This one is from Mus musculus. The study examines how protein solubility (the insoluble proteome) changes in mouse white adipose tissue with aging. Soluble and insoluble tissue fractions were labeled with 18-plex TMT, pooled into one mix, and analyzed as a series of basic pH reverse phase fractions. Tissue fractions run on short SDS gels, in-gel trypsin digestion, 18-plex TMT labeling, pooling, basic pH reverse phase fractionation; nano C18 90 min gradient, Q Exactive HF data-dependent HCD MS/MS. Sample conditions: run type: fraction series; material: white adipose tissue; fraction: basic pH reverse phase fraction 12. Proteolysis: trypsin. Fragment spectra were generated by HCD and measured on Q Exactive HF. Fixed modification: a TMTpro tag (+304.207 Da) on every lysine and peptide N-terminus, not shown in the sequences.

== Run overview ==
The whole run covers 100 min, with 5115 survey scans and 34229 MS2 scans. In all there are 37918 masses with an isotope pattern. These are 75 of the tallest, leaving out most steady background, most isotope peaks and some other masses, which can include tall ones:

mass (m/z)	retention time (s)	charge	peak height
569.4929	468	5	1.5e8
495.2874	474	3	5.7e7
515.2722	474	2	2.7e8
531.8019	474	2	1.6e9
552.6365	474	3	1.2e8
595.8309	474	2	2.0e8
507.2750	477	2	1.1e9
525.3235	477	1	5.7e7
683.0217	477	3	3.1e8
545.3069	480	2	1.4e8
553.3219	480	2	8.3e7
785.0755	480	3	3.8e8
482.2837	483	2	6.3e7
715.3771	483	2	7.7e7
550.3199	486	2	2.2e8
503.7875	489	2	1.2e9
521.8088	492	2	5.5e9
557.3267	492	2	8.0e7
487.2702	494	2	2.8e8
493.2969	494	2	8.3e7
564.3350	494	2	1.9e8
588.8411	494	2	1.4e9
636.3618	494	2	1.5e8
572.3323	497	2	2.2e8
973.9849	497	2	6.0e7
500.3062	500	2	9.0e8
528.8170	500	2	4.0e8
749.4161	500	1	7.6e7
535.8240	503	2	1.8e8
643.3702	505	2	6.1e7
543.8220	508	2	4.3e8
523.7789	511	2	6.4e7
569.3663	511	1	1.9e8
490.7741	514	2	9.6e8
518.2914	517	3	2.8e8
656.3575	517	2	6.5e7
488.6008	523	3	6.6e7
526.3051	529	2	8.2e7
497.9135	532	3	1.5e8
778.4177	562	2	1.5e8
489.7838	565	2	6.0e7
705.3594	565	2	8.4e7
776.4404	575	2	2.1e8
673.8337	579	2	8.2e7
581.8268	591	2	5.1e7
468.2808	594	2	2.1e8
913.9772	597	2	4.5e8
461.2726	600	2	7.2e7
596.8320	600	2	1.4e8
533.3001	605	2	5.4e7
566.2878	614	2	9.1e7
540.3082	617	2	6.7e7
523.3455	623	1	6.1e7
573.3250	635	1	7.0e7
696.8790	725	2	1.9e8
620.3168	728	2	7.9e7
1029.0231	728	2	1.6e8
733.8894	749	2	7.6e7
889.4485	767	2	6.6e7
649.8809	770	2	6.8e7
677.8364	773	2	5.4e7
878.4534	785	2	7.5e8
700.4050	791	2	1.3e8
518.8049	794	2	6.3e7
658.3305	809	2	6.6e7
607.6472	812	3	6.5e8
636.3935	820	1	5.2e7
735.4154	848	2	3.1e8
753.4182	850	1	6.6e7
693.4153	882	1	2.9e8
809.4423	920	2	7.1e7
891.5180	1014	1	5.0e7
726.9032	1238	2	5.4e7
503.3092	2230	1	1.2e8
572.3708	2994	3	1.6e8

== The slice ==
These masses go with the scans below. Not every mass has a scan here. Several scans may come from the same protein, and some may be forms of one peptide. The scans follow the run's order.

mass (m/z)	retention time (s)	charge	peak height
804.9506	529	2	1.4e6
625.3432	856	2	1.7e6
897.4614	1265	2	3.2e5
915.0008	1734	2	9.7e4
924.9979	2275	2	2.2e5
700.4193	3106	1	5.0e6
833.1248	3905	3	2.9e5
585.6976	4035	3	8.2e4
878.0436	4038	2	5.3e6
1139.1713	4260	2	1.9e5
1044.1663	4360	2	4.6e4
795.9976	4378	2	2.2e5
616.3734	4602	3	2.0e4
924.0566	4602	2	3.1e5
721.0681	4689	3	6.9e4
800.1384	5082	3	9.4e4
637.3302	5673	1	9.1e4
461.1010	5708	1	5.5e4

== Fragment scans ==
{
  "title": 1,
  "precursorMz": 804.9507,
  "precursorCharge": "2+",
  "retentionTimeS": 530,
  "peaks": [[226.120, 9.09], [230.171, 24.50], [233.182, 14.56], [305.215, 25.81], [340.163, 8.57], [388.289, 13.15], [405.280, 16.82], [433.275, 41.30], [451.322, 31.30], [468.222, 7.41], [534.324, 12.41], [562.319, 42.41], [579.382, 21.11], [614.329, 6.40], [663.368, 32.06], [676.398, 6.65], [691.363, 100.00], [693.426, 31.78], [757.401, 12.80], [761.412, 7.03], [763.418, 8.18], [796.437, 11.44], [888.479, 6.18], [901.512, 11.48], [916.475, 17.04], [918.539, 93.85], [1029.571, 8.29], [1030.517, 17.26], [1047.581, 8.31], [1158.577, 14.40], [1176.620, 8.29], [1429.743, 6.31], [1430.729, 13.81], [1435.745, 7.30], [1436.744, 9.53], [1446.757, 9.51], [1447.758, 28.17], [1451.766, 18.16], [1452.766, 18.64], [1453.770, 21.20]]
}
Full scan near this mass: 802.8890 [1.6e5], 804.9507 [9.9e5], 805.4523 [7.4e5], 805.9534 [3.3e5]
Putative IDs:
1. QEEPQNQK (confident)
Ions assigned: internal PQ 226.120, whole tag 305.215, internal PQN 340.163, a1+ 405.280, b1+ 433.275, y1+ 451.322, internal PQNQ 468.222, a2+ 534.324, b2+ 562.319, y2+ 579.382, a3+ 663.368, y3-NH3+ 676.398, b3+ 691.363, y3+ 693.426, prec-NH3++ 796.437, a5+ 888.479, y5-NH3+ 901.512, b5+ 916.475, y5+ 918.539, y6-H2O+ 1029.571, b6+ 1030.517, y6+ 1047.581, b7+ 1158.577, y7+ 1176.620

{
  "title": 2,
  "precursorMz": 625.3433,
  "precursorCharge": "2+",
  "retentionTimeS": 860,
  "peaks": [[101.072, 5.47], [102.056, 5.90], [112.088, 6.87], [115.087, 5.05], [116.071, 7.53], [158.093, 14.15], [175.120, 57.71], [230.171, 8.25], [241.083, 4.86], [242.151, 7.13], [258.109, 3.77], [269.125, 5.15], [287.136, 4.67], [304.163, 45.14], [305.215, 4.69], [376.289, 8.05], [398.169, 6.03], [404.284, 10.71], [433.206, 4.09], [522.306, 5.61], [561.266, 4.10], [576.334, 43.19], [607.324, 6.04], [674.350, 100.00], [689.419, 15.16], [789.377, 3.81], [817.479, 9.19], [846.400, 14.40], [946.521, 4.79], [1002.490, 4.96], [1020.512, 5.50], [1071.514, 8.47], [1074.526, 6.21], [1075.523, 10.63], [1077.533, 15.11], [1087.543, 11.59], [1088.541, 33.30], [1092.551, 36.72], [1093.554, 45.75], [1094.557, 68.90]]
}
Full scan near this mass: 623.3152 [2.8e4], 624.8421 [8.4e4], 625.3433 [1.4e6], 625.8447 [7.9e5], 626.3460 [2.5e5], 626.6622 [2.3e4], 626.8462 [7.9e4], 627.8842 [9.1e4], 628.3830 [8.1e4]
Putative IDs:
1. VGDLQEER (confident)
Ions assigned: imm(Q) 101.072, imm(E) 102.056, imm(R-NH3) 112.088, y1-NH3+ 158.093, y1+ 175.120, internal LQ 242.151, internal QE 258.109, y2-NH3+ 287.136, y2+ 304.163, whole tag 305.215, a1+ 376.289, b1+ 404.284, y3+ 433.206, y4+ 561.266, b3+ 576.334, y5+ 674.350, b4+ 689.419, y6+ 789.377, b5+ 817.479, y7+ 846.400, b6+ 946.521

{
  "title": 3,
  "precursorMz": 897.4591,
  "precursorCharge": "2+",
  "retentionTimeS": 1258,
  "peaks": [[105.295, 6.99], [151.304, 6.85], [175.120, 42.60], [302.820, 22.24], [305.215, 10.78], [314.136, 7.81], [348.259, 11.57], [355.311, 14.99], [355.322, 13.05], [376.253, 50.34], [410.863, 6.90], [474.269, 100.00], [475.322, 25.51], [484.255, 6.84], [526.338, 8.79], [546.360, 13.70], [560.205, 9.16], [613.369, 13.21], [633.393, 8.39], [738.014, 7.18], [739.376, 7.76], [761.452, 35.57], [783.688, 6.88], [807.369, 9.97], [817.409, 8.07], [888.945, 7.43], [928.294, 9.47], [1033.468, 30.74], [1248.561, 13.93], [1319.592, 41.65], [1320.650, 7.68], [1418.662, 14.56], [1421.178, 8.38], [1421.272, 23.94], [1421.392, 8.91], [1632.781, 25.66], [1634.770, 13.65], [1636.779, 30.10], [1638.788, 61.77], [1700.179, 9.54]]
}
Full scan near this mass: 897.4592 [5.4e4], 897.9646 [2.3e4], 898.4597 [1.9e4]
Putative IDs:
1. AVASQPESMDAVER (confident)
Ions assigned: y1+ 175.120, whole tag 305.215, internal PES 314.136, a1+ 348.259, b1+ 376.253, y4+ 474.269, b2+ 475.322, b3+ 546.360, internal PESMD 560.205, b4+ 633.393, b5+ 761.452, y7+ 807.369, prec-NH3++ 888.945, y9+ 1033.468, y11+ 1248.561, y12+ 1319.592, b10+ 1320.650, y13+ 1418.662

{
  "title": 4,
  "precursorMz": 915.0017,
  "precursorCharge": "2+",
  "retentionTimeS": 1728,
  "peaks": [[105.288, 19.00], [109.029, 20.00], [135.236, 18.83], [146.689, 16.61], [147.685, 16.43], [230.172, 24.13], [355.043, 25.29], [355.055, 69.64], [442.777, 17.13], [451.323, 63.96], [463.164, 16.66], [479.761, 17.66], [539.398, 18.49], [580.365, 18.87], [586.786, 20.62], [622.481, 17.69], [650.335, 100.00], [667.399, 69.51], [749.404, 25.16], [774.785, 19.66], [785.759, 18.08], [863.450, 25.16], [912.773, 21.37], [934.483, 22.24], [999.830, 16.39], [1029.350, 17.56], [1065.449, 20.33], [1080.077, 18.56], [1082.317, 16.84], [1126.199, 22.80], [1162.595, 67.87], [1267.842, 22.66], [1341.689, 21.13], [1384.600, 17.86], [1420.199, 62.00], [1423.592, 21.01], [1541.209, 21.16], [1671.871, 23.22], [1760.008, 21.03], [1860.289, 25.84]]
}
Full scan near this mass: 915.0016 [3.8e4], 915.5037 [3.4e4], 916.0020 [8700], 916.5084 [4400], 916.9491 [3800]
Putative IDs:
1. TEDVNALDSEK (confident)
Ions assigned: y1+ 451.323, y2+ 580.365, b3+ 650.335, y3+ 667.399, b4+ 749.404, b5+ 863.450, b6+ 934.483, b8+ 1162.595

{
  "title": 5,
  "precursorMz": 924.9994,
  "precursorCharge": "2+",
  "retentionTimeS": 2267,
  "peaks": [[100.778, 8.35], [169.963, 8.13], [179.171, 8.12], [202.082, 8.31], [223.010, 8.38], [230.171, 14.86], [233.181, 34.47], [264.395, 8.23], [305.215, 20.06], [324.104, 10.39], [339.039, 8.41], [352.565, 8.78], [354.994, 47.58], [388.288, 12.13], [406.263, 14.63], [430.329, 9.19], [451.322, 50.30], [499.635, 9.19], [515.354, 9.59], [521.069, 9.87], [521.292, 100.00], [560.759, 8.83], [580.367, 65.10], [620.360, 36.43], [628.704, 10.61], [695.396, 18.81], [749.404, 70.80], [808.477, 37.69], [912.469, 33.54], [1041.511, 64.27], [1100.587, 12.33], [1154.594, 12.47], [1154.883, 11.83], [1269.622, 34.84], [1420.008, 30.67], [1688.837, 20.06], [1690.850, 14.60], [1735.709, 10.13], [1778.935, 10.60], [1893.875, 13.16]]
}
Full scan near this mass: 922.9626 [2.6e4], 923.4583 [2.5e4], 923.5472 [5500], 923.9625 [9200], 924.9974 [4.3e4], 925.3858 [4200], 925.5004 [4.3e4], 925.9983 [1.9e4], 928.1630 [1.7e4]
Putative IDs:
1. TDVEYELDEK (confident)
Ions assigned: whole tag 305.215, b1+ 406.263, y1+ 451.322, b2+ 521.292, y2+ 580.367, b3+ 620.360, y3+ 695.396, b4+ 749.404, y4+ 808.477, b5+ 912.469, b6+ 1041.511, y6+ 1100.587, b7+ 1154.594, b8+ 1269.622

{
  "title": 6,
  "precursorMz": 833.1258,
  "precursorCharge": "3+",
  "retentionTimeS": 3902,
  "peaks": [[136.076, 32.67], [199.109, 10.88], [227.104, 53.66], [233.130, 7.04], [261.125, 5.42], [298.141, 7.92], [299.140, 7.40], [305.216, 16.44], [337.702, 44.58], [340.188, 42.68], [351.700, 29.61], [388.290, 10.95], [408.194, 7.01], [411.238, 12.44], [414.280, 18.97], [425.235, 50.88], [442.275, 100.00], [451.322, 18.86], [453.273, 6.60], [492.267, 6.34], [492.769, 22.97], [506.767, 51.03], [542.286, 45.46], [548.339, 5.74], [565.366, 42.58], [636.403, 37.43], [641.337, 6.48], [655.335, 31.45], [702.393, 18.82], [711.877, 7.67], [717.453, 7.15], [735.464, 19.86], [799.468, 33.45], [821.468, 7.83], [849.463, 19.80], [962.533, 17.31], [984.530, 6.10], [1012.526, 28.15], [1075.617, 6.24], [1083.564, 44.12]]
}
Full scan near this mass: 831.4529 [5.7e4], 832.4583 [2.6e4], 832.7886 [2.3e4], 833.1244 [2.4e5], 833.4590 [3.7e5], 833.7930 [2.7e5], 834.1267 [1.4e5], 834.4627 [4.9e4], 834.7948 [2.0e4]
Putative IDs:
1. HPYFYAPELLYYANK (confident)
Ions assigned: imm(Y) 136.076, internal PE-CO 199.109, internal PE 227.104, internal PY-CO 233.130, internal PY 261.125, internal APE 298.141, whole tag 305.216, internal PEL 340.188, b3++ 351.700, internal PYF 408.194, a1+ 414.280, b4++ 425.235, b1+ 442.275, y1+ 451.322, internal PELL 453.273, b5++ 506.767, b6++ 542.286, y2-NH3+ 548.339, y2+ 565.366, y3+ 636.403, b8++ 655.335, b3+ 702.393, b9++ 711.877, y4+ 799.468, a4+ 821.468, b4+ 849.463, y5+ 962.533, a5+ 984.530, b5+ 1012.526, y6+ 1075.617, b6+ 1083.564

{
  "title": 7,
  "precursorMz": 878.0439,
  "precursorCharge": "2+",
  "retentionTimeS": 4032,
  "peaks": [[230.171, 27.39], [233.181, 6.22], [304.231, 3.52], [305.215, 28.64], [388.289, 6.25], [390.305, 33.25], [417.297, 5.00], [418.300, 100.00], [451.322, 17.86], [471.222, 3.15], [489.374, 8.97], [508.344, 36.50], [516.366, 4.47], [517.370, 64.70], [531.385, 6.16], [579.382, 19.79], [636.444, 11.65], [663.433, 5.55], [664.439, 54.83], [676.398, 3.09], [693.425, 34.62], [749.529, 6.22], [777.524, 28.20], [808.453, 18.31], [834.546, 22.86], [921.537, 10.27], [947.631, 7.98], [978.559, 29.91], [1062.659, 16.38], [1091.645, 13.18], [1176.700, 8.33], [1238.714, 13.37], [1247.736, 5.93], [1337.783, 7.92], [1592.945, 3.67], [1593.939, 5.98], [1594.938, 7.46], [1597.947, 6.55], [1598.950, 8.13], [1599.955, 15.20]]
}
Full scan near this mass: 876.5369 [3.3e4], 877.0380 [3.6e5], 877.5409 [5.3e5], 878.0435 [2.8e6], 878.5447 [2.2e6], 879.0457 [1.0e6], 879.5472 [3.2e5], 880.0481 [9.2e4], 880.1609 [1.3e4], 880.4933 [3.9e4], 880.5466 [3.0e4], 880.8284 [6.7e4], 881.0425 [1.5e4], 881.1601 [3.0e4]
Putative IDs:
1. LVFLGLDNAGK (confident)
Ions assigned: whole tag 305.215, a1+ 390.305, b1+ 418.300, y1+ 451.322, a2+ 489.374, y2+ 508.344, b2+ 517.370, y3+ 579.382, a3+ 636.444, b3+ 664.439, y4-NH3+ 676.398, y4+ 693.425, a4+ 749.529, b4+ 777.524, y5+ 808.453, b5+ 834.546, y6+ 921.537, b6+ 947.631, y7+ 978.559, b7+ 1062.659, y8+ 1091.645, b8+ 1176.700, y9+ 1238.714, b9+ 1247.736, y10+ 1337.783

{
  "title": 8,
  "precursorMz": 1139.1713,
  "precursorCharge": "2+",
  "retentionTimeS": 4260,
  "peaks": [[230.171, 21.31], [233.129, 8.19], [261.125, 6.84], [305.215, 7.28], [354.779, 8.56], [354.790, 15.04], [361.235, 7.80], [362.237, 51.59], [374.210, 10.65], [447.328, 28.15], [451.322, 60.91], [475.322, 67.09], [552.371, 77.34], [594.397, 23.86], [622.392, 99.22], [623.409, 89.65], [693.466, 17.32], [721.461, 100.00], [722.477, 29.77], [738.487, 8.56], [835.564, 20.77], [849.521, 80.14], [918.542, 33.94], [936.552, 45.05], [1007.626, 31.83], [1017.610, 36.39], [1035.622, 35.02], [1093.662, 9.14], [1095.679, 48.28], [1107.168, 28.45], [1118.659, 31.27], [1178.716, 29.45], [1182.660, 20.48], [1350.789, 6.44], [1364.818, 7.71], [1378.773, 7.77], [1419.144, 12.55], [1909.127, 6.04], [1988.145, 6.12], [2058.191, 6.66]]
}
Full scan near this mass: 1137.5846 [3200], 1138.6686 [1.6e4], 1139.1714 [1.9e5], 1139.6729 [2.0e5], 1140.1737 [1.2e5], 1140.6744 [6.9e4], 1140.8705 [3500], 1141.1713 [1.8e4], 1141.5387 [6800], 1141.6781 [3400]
Putative IDs:
1. GIFVQSVM[+15.9949]PYLVATK (confident)
Ions assigned: internal PY-CO 233.129, internal PY 261.125, whole tag 305.215, b1+ 362.237, internal PYL 374.210, a2+ 447.328, y1+ 451.322, b2+ 475.322, y2+ 552.371, a3+ 594.397, b3+ 622.392, y3+ 623.409, a4+ 693.466, b4+ 721.461, y4+ 722.477, y5+ 835.564, b5+ 849.521, b6-H2O+ 918.542, b6+ 936.552, a7+ 1007.626, b7-H2O+ 1017.610, b7+ 1035.622, y7+ 1095.679, prec-CH4SO++ 1107.168, b8-CH4SO+ 1118.659, y8-CH4SO+ 1178.716, b8+ 1182.660, y10-CH4SO+ 1364.818, b10-CH4SO+ 1378.773

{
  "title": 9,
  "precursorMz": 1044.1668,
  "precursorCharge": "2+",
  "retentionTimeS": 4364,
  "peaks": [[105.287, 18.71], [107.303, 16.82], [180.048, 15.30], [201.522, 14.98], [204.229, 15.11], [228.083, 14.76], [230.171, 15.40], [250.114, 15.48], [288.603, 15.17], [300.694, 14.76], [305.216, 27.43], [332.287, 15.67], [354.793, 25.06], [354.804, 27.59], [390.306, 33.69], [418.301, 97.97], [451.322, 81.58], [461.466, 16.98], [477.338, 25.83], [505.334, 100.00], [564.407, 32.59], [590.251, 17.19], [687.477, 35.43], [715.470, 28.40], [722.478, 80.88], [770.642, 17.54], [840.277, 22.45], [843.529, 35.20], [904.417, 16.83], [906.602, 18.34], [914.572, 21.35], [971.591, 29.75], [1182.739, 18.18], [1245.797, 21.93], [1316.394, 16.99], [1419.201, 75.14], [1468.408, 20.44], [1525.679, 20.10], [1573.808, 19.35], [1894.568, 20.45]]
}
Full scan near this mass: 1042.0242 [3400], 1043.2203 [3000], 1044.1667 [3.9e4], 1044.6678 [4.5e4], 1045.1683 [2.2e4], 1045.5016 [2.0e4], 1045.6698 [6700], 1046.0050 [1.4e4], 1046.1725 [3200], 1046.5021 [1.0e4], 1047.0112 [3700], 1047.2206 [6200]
Putative IDs:
1. LSPIQAGPLALGTLK (confident)
Ions assigned: whole tag 305.216, a1+ 390.306, b1+ 418.301, y1+ 451.322, a2+ 477.338, b2+ 505.334, y2+ 564.407, a4+ 687.477, b4+ 715.470, y4+ 722.478, b5+ 843.529, y6+ 906.602, b6+ 914.572, b7+ 971.591

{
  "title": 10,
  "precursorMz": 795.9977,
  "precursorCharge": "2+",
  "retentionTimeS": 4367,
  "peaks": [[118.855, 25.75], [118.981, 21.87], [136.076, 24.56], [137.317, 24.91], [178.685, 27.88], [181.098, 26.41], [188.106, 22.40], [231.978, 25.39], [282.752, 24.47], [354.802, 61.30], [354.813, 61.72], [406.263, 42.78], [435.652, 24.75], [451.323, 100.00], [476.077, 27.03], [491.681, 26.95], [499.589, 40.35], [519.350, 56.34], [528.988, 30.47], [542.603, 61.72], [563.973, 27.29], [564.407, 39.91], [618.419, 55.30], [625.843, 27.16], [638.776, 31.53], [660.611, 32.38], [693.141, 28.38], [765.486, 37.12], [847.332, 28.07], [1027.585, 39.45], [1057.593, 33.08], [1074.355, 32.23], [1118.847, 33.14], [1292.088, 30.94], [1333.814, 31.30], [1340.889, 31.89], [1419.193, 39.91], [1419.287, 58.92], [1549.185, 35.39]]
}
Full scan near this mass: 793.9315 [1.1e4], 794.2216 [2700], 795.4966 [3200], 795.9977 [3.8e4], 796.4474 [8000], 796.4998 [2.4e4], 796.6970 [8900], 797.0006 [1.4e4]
Putative IDs:
1. TLVFFDLK (confident)
Ions assigned: b1+ 406.263, y1+ 451.323, b2+ 519.350, y2+ 564.407, b3+ 618.419, b4+ 765.486, b6+ 1027.585

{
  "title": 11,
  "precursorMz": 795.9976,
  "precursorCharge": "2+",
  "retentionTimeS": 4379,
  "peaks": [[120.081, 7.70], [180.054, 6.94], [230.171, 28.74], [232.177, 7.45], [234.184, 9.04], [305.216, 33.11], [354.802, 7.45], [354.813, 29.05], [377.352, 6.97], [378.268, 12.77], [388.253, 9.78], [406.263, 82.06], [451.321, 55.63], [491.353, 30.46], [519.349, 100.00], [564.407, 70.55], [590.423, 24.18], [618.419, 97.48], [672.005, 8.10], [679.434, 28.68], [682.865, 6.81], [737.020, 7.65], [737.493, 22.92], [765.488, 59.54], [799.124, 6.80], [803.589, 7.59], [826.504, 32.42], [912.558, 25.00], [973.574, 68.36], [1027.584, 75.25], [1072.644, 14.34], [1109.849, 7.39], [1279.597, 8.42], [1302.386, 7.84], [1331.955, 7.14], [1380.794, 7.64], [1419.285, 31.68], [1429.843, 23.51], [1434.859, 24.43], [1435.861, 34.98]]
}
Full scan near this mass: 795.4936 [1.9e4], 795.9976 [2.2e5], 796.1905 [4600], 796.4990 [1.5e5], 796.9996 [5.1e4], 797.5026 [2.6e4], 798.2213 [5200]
The same precursor as scan 10 and at about the same time. Shared peaks include that scan's b1+, b2+, b3+, b4+, b6+, y1+ and y2+.
Putative IDs:
1. TLVFFDLK (confident)
Ions assigned: imm(F) 120.081, whole tag 305.216, a1+ 378.268, b1+ 406.263, y1+ 451.321, a2+ 491.353, b2+ 519.349, y2+ 564.407, a3+ 590.423, b3+ 618.419, y3+ 679.434, a4+ 737.493, b4+ 765.488, y4+ 826.504, b5+ 912.558, y5+ 973.574, b6+ 1027.584, y6+ 1072.644

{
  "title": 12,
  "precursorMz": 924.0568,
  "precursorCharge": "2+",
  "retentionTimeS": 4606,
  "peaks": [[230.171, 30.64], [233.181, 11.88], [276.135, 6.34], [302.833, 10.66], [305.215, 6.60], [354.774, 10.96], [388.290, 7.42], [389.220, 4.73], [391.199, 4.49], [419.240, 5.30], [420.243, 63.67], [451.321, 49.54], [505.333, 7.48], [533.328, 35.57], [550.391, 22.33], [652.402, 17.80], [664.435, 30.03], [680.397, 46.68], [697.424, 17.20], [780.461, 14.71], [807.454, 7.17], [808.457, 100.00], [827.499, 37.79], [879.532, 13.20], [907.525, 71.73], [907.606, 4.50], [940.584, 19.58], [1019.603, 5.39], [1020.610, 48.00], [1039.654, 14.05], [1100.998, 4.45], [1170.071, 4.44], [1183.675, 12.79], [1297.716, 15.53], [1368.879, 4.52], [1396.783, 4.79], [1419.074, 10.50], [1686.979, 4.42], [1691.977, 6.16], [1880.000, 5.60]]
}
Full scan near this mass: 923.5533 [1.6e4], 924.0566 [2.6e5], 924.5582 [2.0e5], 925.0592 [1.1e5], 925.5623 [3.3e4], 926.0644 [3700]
Putative IDs:
1. DLFQVIYNVK (confident)
Ions assigned: internal FQ 276.135, whole tag 305.215, internal LFQ 389.220, internal IYN 391.199, b1+ 420.243, y1+ 451.321, a2+ 505.333, b2+ 533.328, y2+ 550.391, a3+ 652.402, y3+ 664.435, b3+ 680.397, a4+ 780.461, b4+ 808.457, y4+ 827.499, a5+ 879.532, b5+ 907.525, y5+ 940.584, b6+ 1020.610, y6+ 1039.654, b7+ 1183.675, b8+ 1297.716, b9+ 1396.783

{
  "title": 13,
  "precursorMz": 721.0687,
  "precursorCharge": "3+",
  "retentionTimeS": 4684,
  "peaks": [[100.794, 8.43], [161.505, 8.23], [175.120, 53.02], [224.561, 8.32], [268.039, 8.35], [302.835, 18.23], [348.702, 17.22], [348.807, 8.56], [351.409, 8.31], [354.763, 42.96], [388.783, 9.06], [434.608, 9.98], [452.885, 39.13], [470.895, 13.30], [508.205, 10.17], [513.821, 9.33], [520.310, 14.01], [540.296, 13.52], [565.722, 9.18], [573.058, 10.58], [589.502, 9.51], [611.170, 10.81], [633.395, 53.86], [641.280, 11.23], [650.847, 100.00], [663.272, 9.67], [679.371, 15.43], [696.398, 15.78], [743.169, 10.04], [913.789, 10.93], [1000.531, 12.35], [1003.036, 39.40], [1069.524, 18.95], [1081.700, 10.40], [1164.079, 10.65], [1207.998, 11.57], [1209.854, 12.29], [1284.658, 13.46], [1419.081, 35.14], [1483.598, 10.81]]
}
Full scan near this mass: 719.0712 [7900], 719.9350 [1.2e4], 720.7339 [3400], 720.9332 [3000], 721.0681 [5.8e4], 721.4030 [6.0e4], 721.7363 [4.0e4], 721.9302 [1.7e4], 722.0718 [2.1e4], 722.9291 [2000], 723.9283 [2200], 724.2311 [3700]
Putative IDs:
1. ASGIIDTLFQDRFFAR (probable)
Ions assigned: y1+ 175.120, y5++ 348.702, b3+ 520.310, y4+ 540.296, b4+ 633.395, y10++ 650.847, y5-NH3+ 679.371, y5+ 696.398, y8-NH3+ 1069.524

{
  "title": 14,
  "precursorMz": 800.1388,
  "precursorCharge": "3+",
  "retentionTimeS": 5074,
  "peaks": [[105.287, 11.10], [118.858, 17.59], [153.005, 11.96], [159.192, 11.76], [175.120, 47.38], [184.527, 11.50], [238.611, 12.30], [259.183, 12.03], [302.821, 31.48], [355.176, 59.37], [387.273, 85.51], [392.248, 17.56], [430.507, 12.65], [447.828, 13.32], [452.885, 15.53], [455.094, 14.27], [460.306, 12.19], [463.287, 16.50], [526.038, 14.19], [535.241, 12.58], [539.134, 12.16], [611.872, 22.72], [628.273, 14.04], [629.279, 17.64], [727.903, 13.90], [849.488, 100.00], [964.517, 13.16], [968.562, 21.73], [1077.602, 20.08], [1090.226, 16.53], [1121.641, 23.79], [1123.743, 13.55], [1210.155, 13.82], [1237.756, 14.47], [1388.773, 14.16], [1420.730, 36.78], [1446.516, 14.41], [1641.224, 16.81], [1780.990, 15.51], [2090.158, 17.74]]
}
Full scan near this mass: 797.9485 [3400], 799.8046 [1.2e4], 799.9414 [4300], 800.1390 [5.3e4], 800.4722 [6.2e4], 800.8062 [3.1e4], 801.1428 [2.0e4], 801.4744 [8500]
Putative IDs:
1. SAPTKEVLDSFLDLVR (confident)
Ions assigned: y1+ 175.120, y3+ 387.273, b1+ 392.248, b2+ 463.287, b6++ 611.872, y7+ 849.488, y8+ 964.517, y14++ 968.562, y9+ 1077.602

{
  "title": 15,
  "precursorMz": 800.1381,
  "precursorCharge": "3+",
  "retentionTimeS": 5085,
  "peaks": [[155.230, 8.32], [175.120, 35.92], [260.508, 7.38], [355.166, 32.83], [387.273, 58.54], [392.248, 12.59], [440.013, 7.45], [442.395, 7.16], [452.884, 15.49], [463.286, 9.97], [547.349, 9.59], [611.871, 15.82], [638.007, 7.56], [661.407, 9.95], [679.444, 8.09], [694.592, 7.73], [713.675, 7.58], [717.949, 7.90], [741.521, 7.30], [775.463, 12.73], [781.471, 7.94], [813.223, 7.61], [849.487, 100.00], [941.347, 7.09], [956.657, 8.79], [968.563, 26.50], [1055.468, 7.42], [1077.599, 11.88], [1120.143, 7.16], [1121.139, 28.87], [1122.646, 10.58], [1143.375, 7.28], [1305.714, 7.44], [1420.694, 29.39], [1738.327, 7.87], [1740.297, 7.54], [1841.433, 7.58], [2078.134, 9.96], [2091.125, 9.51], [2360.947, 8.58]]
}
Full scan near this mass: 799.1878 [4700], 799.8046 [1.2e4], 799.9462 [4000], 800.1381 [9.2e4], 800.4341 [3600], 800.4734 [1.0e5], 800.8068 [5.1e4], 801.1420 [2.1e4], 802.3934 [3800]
Same precursor as scan 14 and at about the same time. Recurring here: scan 14's b1+, b2+, b6++, y1+, y3+, y7+, y9+ and y14++.
Putative IDs:
1. SAPTKEVLDSFLDLVR (confident)
Ions assigned: y1+ 175.120, y3+ 387.273, b1+ 392.248, b2+ 463.286, b5++ 547.349, b6++ 611.871, b7++ 661.407, b8++ 717.949, b9++ 775.463, y7+ 849.487, y14++ 968.563, y9+ 1077.599, y11+ 1305.714

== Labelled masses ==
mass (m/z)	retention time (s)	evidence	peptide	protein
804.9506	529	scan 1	QEEPQNQK	Pml
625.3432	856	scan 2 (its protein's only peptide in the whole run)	VGDLQEER	Acsf3 (rests on one peptide)
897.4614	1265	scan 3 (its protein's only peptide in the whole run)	AVASQPESMDAVER	Pank4 (rests on one peptide)
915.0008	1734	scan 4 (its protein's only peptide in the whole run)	TEDVNALDSEK	Ankrd44 (rests on one peptide)
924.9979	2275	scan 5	TDVEYELDEK	Alpl
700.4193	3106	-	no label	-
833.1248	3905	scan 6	HPYFYAPELLYYANK	ALB of Bos taurus, a contaminant
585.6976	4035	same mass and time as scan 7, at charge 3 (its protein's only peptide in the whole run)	LVFLGLDNAGK	Sar1b (or a close relative) (rests on one peptide)
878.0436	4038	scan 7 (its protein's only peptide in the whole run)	LVFLGLDNAGK	Sar1b (or a close relative) (rests on one peptide)
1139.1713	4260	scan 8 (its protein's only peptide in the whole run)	GIFVQSVM[+15.9949]PYLVATK	Hsd17b12 (rests on one peptide)
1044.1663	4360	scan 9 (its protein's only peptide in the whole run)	LSPIQAGPLALGTLK	Brat1 (rests on one peptide)
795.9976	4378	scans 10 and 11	TLVFFDLK	Pml
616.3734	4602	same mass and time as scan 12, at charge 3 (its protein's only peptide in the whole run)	DLFQVIYNVK	Dab2 (rests on one peptide)
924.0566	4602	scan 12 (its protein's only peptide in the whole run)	DLFQVIYNVK	Dab2 (rests on one peptide)
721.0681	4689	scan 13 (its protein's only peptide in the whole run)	ASGIIDTLFQDRFFAR	Clu (rests on one peptide)
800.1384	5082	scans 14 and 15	SAPTKEVLDSFLDLVR	Slc1a5
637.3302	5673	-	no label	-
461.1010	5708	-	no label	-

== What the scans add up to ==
- Scans 1, 10 and 11: 2 peptides of Protein PML (Pml, Q60953). These scans cover residues 365-372 and 619-626 of its 885 residues.